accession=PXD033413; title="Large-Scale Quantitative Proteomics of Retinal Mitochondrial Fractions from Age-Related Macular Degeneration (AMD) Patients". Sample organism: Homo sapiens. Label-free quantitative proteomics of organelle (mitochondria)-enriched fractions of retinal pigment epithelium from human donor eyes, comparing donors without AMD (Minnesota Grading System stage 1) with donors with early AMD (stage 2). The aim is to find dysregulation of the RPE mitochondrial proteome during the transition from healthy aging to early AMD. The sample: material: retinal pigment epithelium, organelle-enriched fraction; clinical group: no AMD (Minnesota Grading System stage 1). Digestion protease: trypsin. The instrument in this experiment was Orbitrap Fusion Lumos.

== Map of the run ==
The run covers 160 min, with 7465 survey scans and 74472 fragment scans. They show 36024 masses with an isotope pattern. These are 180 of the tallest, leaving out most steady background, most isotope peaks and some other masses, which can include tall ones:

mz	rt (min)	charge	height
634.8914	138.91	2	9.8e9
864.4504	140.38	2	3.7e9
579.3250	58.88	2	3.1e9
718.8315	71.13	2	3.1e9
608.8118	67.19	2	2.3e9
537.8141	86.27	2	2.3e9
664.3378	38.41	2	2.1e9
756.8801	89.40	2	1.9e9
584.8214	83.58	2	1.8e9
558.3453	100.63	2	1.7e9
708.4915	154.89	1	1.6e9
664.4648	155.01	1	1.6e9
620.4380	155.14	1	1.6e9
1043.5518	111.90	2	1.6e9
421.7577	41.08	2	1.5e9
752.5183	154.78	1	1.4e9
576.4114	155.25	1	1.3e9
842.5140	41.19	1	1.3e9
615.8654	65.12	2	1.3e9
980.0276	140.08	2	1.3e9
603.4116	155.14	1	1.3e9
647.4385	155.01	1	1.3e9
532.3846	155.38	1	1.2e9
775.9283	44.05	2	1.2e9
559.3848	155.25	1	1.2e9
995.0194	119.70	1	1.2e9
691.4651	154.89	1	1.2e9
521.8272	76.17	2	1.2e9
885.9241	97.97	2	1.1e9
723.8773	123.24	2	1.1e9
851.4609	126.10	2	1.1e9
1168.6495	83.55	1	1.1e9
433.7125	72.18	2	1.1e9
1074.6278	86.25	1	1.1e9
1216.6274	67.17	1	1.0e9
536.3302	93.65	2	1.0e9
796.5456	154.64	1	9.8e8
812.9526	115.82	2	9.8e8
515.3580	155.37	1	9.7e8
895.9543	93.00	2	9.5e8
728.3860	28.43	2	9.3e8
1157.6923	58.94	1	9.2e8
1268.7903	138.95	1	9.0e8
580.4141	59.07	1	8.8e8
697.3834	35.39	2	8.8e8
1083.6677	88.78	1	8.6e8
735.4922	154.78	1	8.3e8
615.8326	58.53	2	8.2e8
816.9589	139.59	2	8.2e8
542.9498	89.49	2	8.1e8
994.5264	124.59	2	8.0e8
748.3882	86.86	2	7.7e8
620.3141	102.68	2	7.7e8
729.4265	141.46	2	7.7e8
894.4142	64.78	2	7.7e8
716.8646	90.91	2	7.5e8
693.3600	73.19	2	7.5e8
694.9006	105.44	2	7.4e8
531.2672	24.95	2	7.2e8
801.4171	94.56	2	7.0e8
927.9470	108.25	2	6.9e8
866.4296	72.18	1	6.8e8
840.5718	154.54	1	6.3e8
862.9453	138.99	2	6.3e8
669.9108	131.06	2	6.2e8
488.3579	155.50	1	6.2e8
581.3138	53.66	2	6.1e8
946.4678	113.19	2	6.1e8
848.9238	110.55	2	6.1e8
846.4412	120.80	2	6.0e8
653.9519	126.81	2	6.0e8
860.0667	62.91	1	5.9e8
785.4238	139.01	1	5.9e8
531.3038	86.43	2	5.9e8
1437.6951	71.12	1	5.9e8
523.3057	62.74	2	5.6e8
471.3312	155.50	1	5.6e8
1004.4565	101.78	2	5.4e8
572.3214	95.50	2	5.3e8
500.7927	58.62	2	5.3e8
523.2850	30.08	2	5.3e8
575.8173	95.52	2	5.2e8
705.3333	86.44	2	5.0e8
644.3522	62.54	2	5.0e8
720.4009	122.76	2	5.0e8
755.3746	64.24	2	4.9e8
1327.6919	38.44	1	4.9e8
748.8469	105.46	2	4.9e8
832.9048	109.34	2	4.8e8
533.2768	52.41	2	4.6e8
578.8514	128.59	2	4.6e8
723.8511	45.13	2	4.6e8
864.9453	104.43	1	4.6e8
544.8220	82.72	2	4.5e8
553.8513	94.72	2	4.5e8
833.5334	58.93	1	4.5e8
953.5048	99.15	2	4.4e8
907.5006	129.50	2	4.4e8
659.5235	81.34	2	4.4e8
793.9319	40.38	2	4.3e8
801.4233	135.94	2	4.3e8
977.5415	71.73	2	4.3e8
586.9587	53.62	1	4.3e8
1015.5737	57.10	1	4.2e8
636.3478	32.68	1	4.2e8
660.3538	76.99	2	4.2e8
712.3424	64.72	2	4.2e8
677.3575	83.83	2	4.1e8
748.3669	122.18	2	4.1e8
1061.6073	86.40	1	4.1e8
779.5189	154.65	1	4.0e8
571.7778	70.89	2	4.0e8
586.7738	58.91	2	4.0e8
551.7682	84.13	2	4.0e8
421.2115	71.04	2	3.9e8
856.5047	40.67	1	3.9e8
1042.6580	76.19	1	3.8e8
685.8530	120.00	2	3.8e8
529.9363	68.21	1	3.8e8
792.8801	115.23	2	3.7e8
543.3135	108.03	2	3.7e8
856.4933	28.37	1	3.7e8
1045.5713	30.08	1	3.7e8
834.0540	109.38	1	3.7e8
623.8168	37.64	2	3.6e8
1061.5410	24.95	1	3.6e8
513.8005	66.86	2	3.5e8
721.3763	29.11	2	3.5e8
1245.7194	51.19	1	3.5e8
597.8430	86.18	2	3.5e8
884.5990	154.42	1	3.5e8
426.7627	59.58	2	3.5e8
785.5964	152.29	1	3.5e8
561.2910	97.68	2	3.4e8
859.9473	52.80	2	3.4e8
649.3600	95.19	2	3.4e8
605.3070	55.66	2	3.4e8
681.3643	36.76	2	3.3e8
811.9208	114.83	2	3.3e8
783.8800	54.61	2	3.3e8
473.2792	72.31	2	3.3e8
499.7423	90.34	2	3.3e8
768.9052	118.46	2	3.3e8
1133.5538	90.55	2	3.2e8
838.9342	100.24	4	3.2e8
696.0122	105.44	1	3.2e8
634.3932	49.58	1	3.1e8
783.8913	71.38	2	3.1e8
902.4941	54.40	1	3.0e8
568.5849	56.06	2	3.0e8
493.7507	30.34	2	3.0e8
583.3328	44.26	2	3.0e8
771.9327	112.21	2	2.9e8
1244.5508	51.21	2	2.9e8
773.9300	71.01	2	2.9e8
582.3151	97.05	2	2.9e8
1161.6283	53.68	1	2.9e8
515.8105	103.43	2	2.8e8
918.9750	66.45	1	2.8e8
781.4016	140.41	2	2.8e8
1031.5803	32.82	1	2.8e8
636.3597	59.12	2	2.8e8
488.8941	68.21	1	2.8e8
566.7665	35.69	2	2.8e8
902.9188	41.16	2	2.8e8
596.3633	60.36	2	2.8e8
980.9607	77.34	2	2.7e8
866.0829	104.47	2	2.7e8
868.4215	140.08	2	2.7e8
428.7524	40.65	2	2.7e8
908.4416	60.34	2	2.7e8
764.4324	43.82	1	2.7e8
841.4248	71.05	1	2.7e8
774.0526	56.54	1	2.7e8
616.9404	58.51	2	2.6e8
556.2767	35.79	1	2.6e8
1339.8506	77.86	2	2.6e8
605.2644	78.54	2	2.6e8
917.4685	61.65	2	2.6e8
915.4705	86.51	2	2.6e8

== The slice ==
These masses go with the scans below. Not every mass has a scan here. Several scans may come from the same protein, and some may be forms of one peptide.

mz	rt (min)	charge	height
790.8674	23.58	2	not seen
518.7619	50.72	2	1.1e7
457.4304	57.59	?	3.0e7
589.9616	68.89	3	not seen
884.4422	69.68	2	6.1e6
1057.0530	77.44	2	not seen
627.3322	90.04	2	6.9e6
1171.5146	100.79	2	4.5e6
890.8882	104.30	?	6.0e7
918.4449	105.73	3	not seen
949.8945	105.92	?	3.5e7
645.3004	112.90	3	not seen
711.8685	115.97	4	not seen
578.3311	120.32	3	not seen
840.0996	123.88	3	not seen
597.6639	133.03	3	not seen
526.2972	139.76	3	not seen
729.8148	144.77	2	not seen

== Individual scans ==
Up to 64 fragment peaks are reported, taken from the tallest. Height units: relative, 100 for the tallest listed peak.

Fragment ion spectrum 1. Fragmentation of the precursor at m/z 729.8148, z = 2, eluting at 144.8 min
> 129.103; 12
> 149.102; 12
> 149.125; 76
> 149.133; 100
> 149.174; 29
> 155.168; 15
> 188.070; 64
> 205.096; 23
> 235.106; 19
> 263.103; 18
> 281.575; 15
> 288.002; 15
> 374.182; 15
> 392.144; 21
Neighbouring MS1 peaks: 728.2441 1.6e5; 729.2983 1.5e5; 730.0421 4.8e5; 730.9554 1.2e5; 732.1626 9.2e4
Top hit: DFEFPSEMTGIW (75%)
From: Chloride intracellular channel protein 6 (CLIC6, Q96NY7), if the peptide is right
Ions assigned:
* 205.096 = y1
* 263.103 = b2
* 392.144 = b3
* 235.106 = a2

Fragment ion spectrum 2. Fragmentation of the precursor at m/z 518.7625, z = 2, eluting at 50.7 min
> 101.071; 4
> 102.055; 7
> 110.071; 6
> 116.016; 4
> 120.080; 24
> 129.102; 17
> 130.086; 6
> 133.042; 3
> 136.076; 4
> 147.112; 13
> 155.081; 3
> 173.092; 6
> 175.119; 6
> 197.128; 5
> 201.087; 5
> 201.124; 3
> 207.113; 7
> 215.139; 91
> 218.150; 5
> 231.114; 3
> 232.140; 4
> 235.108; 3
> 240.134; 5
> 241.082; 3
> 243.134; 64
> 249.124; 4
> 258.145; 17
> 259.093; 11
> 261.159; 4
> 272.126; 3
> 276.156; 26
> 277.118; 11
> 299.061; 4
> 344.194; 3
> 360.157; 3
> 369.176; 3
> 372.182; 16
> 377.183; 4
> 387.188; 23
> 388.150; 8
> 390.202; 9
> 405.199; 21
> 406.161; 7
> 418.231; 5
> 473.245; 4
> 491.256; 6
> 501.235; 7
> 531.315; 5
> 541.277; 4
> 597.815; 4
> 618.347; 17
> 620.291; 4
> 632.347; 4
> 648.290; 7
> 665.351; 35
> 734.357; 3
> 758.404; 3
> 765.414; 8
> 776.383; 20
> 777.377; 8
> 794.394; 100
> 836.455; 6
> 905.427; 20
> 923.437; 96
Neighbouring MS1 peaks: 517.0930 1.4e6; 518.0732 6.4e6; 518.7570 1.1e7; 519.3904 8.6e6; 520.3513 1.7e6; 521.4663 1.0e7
Top hit: IEEFLEEK (99%)
From: Chloride intracellular channel protein 6 (CLIC6, Q96NY7)
Ions assigned:
* 147.112 = y1
* 276.156 = y2
* 405.199 = y3
* 665.351 = y5
* 794.394 = y6
* 923.437 = y7
* 243.134 = b2
* 129.102 = y1-18
* 130.086 = y1-17
* 258.145 = y2-18
* 387.188 = y3-18
* 776.383 = y6-18
* 905.427 = y7-18
* 501.235 = b4-18
* 215.139 = a2
* 241.082 = int(EE-18)
* 249.124 = int(EF-28)
* 259.093 = int(EE)
* 261.159 = int(FL)
* 277.118 = int(EF)
* 388.150 = int(EEF-18)
* 390.202 = int(EFL)
* 406.161 = int(EEF)
* 102.055 = E immonium
* 120.080 = F immonium

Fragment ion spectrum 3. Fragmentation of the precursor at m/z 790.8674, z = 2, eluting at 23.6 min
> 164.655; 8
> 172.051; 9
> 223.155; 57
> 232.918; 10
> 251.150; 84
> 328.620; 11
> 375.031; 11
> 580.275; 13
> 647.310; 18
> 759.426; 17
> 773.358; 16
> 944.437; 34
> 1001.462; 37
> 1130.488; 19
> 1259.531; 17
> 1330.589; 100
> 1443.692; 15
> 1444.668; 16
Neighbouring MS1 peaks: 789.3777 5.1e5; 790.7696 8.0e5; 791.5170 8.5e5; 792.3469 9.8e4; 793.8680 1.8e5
Top hit: HLAEEGPAEGSGEAAR (90%)
From: Chloride intracellular channel protein 6 (CLIC6, Q96NY7)
Ions assigned:
* 647.310 = y7
* 944.437 = y10
* 1001.462 = y11
* 1130.488 = y12
* 1259.531 = y13
* 1330.589 = y14
* 1443.692 = y15
* 251.150 = b2
* 580.275 = b5
* 223.155 = a2

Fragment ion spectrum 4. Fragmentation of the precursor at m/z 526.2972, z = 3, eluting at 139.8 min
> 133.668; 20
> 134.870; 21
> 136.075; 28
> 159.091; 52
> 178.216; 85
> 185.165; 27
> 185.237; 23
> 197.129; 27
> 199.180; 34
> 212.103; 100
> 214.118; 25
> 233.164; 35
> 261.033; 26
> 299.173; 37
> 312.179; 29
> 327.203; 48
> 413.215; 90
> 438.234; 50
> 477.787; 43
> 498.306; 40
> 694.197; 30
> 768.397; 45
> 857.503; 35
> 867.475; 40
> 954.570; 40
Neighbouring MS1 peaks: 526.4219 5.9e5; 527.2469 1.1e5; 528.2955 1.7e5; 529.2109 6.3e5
Top hit: QGGIQLLVDLLDHR (60%)
From: Catenin delta-2 (CTNND2, Q9UQB3), if the peptide is right
Ions assigned:
* 312.179 = y2
* 768.397 = y6
* 867.475 = y7

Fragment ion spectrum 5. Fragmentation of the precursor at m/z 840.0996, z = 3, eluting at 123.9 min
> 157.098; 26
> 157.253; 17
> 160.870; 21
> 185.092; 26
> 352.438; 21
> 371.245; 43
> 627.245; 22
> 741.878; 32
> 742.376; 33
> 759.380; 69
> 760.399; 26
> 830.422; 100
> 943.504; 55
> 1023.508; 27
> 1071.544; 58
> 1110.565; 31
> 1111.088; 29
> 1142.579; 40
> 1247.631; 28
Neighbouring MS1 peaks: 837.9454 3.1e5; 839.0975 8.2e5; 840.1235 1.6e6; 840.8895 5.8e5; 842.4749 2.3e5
Top hit: SPNPSLLHLC[Carbamidomethyl]GSLAQLAC[Carbamidomethyl]VEPVR (90%)
From: E3 ubiquitin-protein ligase UBR4 (UBR4, Q5T4S7)
Ions assigned:
* 371.245 = y3
* 759.380 = y6
* 830.422 = y7
* 943.504 = y8
* 1071.544 = y9
* 1142.579 = y10
* 1110.565 = y20(2+)
* 185.092 = b2
* 157.098 = a2

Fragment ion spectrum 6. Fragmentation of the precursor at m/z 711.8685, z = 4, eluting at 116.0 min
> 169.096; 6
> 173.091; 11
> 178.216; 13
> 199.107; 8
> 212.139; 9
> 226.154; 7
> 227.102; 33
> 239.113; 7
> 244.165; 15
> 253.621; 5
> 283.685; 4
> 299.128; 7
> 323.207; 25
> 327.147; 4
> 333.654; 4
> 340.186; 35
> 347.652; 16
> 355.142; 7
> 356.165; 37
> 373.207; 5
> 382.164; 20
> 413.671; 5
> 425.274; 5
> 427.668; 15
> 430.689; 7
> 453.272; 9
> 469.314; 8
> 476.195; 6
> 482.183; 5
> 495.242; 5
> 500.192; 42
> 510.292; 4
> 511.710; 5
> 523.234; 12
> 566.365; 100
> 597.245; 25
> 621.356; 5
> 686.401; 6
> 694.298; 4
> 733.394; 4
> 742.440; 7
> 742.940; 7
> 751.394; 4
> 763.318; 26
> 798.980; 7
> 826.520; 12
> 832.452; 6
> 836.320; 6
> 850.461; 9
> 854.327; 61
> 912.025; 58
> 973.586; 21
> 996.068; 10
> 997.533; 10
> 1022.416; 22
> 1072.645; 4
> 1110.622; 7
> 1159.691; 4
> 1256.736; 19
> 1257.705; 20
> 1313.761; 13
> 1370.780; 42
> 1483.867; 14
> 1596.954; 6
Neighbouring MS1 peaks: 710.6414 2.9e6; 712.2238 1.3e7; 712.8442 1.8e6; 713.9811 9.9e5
Top hit: THTC[Carbamidomethyl]PPC[Carbamidomethyl]PAPELLGGPSVFLFPPKPK (98%)
From: Immunoglobulin gamma-1 heavy chain (P0DOX5) (or a close relative)
Ions assigned:
* 244.165 = y2
* 469.314 = y4
* 566.365 = y5
* 283.685 = y5(2+)
* 826.520 = y7
* 973.586 = y8
* 1072.645 = y9
* 1159.691 = y10
* 1256.736 = y11
* 1313.761 = y12
* 1370.780 = y13
* 1483.867 = y14
* 742.440 = y14(2+)
* 1596.954 = y15
* 798.980 = y15(2+)
* 912.025 = y17(2+)
* 996.068 = y19(2+)
* 239.113 = b2
* 500.192 = b4
* 597.245 = b5
* 299.128 = b5(2+)
* 694.298 = b6
* 347.652 = b6(2+)
* 854.327 = b7
* 427.668 = b7(2+)
* 476.195 = b8(2+)
* 1022.416 = b9
* 511.710 = b9(2+)
* 226.154 = y2-18
* 482.183 = b4-18
* 836.320 = b7-18
* 169.096 = int(PA)
* 199.107 = int(PE-28)
* 227.102 = int(PE)
* 323.207 = int(PPK)
* 340.186 = int(PEL)
* 355.142 = int(C[Carbamidomethyl]PP)
* 453.272 = int(PELL)
* 510.292 = int(PELLG)
* 523.234 = int(PPC[Carbamidomethyl]PA)
* 621.356 = int(PAPELL)
* 742.940 = y14(2+) iso1

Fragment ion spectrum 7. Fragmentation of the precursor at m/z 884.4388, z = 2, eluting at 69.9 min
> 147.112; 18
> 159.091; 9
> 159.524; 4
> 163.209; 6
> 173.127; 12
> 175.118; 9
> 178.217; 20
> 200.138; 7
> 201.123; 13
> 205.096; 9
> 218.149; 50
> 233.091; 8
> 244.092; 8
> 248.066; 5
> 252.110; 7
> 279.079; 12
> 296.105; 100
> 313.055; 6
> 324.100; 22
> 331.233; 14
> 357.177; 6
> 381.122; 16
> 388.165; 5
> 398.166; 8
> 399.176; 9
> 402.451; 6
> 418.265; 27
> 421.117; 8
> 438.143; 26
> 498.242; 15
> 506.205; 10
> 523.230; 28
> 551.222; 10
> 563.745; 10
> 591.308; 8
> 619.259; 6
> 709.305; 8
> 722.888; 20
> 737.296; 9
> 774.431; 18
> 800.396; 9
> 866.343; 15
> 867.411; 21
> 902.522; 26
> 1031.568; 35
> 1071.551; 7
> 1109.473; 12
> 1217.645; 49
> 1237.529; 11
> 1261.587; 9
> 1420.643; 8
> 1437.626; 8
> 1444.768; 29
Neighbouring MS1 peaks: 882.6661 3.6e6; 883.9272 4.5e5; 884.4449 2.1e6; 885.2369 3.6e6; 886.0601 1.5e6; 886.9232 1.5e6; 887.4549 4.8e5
Top hit: C[Carbamidomethyl]YGGLWEKDQLSIAK (99%)
From: Inositol polyphosphate 5-phosphatase K (INPP5K, Q9BT40)
Ions assigned:
* 147.112 = y1
* 218.149 = y2
* 331.233 = y3
* 418.265 = y4
* 774.431 = y7
* 902.522 = y8
* 1031.568 = y9
* 1217.645 = y10
* 1444.768 = y13
* 722.888 = y13(2+)
* 324.100 = b2
* 381.122 = b3
* 438.143 = b4
* 551.222 = b5
* 737.296 = b6
* 866.343 = b7
* 1109.473 = b9
* 1237.529 = b10
* 619.259 = b10(2+)
* 1437.626 = b12
* 200.138 = y2-18
* 201.123 = y2-17
* 296.105 = a2
* 523.230 = a5
* 709.305 = a6
* 244.092 = int(DQ)
* 357.177 = int(DQL)
* 159.091 = W immonium

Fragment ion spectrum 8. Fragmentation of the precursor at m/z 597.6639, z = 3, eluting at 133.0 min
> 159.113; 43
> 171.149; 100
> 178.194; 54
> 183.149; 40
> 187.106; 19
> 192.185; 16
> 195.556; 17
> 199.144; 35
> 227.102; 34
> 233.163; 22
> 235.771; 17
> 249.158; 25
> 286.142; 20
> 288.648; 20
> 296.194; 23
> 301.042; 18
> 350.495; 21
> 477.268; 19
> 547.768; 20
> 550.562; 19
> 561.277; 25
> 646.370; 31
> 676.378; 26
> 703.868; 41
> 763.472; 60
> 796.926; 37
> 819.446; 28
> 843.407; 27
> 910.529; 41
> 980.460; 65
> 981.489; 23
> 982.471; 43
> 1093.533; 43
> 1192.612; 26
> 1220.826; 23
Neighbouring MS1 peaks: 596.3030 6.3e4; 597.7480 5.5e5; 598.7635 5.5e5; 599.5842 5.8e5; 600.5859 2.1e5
Top hit: VVSVLTVLHQDWLN[Ammonia-loss]GK (25%); else VVSVLTVLHQ[Ammonia-loss]DWLNGK (15%)
From: Immunoglobulin gamma-1 heavy chain (P0DOX5) (or a close relative), if the peptide is right
Ions assigned, taking the likeliest candidate:
* 843.407 = y7
* 980.460 = y8
* 1192.612 = y10
* 796.926 = y14(2+)
* 199.144 = b2
* 187.106 = y2-17
* 171.149 = a2

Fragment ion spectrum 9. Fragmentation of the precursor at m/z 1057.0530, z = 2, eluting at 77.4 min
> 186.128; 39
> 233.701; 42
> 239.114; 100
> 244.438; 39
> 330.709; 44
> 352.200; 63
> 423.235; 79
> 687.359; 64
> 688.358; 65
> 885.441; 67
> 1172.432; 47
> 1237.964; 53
Top hit: THLAYALDLGSSPVPSSTAPK with an M+1 precursor (90%)
From: Rabenosyn-5 (RBSN, Q9H1K0)
Ions assigned:
* 687.359 = y7
* 239.114 = b2
* 352.200 = b3
* 423.235 = b4
* 885.441 = b8
* 688.358 = y7 iso1

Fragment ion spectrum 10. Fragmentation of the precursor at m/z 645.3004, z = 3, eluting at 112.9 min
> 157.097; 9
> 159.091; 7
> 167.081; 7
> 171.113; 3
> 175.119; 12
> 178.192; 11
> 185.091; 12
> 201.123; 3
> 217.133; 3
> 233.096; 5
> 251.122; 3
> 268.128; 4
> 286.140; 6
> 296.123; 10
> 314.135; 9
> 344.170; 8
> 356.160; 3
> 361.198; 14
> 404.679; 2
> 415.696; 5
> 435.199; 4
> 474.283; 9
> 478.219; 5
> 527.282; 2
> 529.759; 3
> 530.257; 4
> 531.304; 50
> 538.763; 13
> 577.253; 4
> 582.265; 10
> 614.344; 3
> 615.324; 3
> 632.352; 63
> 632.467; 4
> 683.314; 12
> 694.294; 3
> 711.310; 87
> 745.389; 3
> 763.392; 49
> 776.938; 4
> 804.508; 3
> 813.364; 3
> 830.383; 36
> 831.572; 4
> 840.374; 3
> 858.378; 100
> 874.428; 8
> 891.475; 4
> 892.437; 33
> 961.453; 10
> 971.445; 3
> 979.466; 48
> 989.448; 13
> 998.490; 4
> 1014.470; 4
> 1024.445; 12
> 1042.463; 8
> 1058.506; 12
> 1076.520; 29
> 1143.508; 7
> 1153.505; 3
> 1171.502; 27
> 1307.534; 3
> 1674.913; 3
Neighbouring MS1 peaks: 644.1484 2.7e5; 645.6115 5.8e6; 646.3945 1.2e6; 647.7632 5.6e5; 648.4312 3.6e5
Top hit: YRDFEFPSEMTGIWR (99%)
From: Chloride intracellular channel protein 6 (CLIC6, Q96NY7)
Ions assigned:
* 175.119 = y1
* 361.198 = y2
* 474.283 = y3
* 531.304 = y4
* 632.352 = y5
* 763.392 = y6
* 892.437 = y7
* 979.466 = y8
* 1076.520 = y9
* 538.763 = y9(2+)
* 435.199 = b3
* 582.265 = b4
* 711.310 = b5
* 356.160 = b5(2+)
* 858.378 = b6
* 478.219 = b7(2+)
* 1042.463 = b8
* 1171.502 = b9
* 344.170 = y2-17
* 614.344 = y5-18
* 615.324 = y5-17
* 745.389 = y6-18
* 874.428 = y7-18
* 961.453 = y8-18
* 1058.506 = y9-18
* 529.759 = y9-18(2+)
* 840.374 = b6-18
* 1024.445 = b8-18
* 1153.505 = b9-18
* 577.253 = b9-18(2+)
* 683.314 = a5
* 830.383 = a6
* 1014.470 = a8
* 1143.508 = a9
* 157.097 = int(PS-28)
* 167.081 = int(PS-18)
* 171.113 = int(GI)
* 185.091 = int(PS)
* 233.096 = int(MT)
* 296.123 = int(PSE-18)
* 314.135 = int(PSE)
* 159.091 = W immonium

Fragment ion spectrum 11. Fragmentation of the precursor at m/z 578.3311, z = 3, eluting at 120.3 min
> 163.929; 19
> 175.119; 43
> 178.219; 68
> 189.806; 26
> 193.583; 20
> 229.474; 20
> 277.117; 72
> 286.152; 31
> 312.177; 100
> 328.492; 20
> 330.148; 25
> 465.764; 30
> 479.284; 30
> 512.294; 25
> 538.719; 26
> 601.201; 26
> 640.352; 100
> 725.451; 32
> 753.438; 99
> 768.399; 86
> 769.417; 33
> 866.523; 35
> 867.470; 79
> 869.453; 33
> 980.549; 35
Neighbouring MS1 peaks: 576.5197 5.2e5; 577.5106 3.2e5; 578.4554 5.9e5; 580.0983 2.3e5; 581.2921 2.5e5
Top hit: RQGGIQLLVDLLDHR (99%)
From: Catenin delta-2 (CTNND2, Q9UQB3)
Ions assigned:
* 175.119 = y1
* 312.177 = y2
* 768.399 = y6
* 867.470 = y7
* 980.549 = y8
* 512.294 = b5
* 640.352 = b6
* 753.438 = b7
* 866.523 = b8

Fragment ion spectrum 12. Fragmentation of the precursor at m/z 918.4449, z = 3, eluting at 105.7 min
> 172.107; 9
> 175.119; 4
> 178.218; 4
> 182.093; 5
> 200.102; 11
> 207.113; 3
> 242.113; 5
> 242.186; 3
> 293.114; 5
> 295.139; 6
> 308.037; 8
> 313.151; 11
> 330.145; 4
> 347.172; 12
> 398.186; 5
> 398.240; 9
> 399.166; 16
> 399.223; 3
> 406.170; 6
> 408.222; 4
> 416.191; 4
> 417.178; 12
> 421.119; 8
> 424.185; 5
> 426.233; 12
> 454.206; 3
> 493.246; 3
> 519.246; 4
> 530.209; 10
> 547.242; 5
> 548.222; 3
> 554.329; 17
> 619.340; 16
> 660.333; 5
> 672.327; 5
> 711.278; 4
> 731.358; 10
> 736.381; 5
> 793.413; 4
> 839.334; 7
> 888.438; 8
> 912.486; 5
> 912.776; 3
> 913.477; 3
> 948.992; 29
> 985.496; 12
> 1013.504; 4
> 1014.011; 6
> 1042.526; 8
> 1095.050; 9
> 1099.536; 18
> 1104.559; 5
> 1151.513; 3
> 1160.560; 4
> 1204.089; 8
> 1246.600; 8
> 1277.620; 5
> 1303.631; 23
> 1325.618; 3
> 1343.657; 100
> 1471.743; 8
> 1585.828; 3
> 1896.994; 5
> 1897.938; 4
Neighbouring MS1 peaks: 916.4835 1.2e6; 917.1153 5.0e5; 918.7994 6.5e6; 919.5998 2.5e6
Top hit: QAFSMYEPGSALKPFGGPPGDELTTR (99%)
From: ARF GTPase-activating protein GIT1 (GIT1, Q9Y2X7)
Ions assigned:
* 175.119 = y1
* 619.340 = y5
* 888.438 = y8
* 985.496 = y9
* 493.246 = y9(2+)
* 1042.526 = y10
* 1099.536 = y11
* 1246.600 = y12
* 1343.657 = y13
* 672.327 = y13(2+)
* 1471.743 = y14
* 736.381 = y14(2+)
* 1896.994 = y19
* 948.992 = y19(2+)
* 1013.504 = y20(2+)
* 1095.050 = y21(2+)
* 1160.560 = y22(2+)
* 1204.089 = y23(2+)
* 1277.620 = y24(2+)
* 200.102 = b2
* 347.172 = b3
* 182.093 = b2-18
* 330.145 = b3-17
* 416.191 = b4-18
* 417.178 = b4-17
* 547.242 = b5-18
* 548.222 = b5-17
* 711.278 = b6-17
* 839.334 = b7-18
* 172.107 = a2
* 912.776 = p-17(3+)
* 242.113 = int(PGS)
* 242.186 = int(LK)
* 293.114 = int(YE)
* 313.151 = int(PGSA)
* 426.233 = int(PGSAL)
* 554.329 = int(PGSALK)
* 1014.011 = y20(2+) iso1

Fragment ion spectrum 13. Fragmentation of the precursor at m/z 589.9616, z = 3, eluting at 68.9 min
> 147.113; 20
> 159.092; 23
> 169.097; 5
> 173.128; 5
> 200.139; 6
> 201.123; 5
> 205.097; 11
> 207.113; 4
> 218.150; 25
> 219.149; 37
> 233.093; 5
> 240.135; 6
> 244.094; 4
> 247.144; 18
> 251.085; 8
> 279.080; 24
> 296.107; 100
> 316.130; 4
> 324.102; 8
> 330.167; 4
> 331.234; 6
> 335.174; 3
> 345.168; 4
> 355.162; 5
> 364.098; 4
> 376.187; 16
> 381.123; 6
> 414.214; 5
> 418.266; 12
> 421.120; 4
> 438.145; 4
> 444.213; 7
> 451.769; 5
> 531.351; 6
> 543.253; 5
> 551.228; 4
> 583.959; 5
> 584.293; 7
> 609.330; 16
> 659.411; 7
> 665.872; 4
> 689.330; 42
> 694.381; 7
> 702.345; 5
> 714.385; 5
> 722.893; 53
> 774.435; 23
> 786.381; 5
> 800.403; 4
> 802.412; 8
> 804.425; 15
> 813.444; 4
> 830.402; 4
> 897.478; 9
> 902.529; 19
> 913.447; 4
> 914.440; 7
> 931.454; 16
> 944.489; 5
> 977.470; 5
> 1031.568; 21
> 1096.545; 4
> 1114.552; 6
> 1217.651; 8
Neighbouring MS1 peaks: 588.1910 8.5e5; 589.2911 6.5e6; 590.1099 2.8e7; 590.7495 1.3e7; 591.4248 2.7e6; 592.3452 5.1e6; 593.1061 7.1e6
Same neutral mass as scan 7, at another charge. Shared peaks include scan 7's y2, y3, y4, y7, y8, y9, y10 and y13(2+).
Top hit: C[Carbamidomethyl]YGGLWEKDQLSIAK (99%)
From: Inositol polyphosphate 5-phosphatase K (INPP5K, Q9BT40)
Ions assigned:
* 147.113 = y1
* 218.150 = y2
* 331.234 = y3
* 418.266 = y4
* 531.351 = y5
* 659.411 = y6
* 774.435 = y7
* 902.529 = y8
* 451.769 = y8(2+)
* 1031.568 = y9
* 1217.651 = y10
* 609.330 = y10(2+)
* 665.872 = y11(2+)
* 694.381 = y12(2+)
* 722.893 = y13(2+)
* 804.425 = y14(2+)
* 324.102 = b2
* 381.123 = b3
* 438.145 = b4
* 551.228 = b5
* 200.139 = y2-18
* 201.123 = y2-17
* 714.385 = y13-17(2+)
* 296.107 = a2
* 583.959 = p-18(3+)
* 584.293 = p-17(3+)
* 244.094 = int(DQ)
* 316.130 = int(WE)
* 414.214 = int(GGLW)
* 159.092 = W immonium

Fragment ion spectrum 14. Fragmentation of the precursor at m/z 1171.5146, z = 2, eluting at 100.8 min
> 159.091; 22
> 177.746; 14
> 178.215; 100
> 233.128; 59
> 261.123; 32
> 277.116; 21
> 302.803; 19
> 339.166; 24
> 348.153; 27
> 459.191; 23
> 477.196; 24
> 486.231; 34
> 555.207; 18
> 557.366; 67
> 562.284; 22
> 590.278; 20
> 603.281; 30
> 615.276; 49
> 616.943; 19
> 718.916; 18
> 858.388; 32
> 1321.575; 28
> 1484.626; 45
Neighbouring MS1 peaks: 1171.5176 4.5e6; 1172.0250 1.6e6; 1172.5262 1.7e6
Top hit: PYSELNYETSHYPASPDSWV (90%)
From: Catenin delta-2 (CTNND2, Q9UQB3)
Ions assigned:
* 603.281 = y5
* 858.388 = y8
* 261.123 = b2
* 348.153 = b3
* 477.196 = b4
* 590.278 = b5
* 1321.575 = b11
* 1484.626 = b12
* 459.191 = b4-18
* 233.128 = a2
* 562.284 = a5
* 159.091 = W immonium

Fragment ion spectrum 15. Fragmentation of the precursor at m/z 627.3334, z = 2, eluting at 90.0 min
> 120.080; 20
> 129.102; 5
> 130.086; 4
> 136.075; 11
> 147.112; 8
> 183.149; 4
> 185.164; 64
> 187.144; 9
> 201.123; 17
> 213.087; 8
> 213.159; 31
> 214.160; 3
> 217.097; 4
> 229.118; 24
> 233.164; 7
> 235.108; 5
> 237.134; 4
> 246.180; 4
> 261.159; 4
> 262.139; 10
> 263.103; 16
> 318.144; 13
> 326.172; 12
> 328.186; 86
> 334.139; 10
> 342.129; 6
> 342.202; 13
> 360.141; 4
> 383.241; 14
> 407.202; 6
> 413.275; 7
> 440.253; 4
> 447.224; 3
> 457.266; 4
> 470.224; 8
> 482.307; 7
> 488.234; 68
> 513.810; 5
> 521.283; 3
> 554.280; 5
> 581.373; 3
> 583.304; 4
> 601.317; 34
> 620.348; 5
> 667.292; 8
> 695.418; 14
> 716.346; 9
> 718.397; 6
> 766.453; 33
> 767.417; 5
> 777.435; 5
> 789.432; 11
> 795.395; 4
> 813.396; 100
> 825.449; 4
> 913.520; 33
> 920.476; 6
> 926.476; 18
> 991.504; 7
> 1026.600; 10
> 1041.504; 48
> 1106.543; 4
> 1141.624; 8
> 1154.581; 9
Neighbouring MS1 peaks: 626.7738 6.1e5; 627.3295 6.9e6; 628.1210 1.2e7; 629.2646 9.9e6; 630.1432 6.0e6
Top hit: VLDLPDLPEDK (99%)
From: Hypoxia up-regulated protein 1 (HYOU1, Q9Y4L1)
Ions assigned:
* 147.112 = y1
* 262.139 = y2
* 488.234 = y4
* 601.317 = y5
* 716.346 = y6
* 813.396 = y7
* 407.202 = y7(2+)
* 926.476 = y8
* 1041.504 = y9
* 1154.581 = y10
* 213.159 = b2
* 328.186 = b3
* 129.102 = y1-18
* 130.086 = y1-17
* 470.224 = y4-18
* 583.304 = y5-18
* 185.164 = a2
* 201.123 = int(LD-28)
* 213.087 = int(PD)
* 229.118 = int(LD)
* 326.172 = int(DLP)
* 342.129 = int(PED)
* 342.202 = int(LDL)
* 667.292 = int(PDLPED)
* 214.160 = b2 iso1

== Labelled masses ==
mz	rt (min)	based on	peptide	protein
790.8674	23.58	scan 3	HLAEEGPAEGSGEAAR	CLIC6
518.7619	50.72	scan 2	IEEFLEEK	CLIC6
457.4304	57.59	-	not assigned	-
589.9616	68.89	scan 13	C[Carbamidomethyl]YGGLWEKDQLSIAK	INPP5K
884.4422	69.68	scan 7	C[Carbamidomethyl]YGGLWEKDQLSIAK	INPP5K
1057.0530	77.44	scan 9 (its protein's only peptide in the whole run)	THLAYALDLGSSPVPSSTAPK with an M+1 precursor	RBSN (rests on one peptide)
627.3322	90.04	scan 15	VLDLPDLPEDK	HYOU1
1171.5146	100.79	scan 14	PYSELNYETSHYPASPDSWV	CTNND2
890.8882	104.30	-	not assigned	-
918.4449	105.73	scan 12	QAFSMYEPGSALKPFGGPPGDELTTR	GIT1
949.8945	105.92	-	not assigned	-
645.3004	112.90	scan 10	YRDFEFPSEMTGIWR	CLIC6
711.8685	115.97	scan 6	THTC[Carbamidomethyl]PPC[Carbamidomethyl]PAPELLGGPSVFLFPPKPK	Immunoglobulin gamma-1 heavy chain (P0DOX5) (or a close relative)
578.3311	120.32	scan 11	RQGGIQLLVDLLDHR	CTNND2
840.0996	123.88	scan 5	SPNPSLLHLC[Carbamidomethyl]GSLAQLAC[Carbamidomethyl]VEPVR	UBR4
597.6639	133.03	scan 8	VVSVLTVLHQDWLN[Ammonia-loss]GK (only a guess)	Immunoglobulin gamma-1 heavy chain (P0DOX5) (or a close relative), if the peptide is right
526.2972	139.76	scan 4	QGGIQLLVDLLDHR (uncertain)	CTNND2, if the peptide is right
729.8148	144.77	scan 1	DFEFPSEMTGIW (uncertain)	CLIC6, if the peptide is right

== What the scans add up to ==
- Scans 2, 3 and 10: 3 peptides of Chloride intracellular channel protein 6 (CLIC6, Q96NY7). These scans cover residues 416-431, 543-550 and 657-671 of its 704 residues. Scan 1 may belong here too.
- Scans 11 and 14: 2 peptides of Catenin delta-2 (CTNND2, Q9UQB3). These scans cover residues 590-604 and 1206-1225 of its 1225 residues. Scan 4 may belong here too.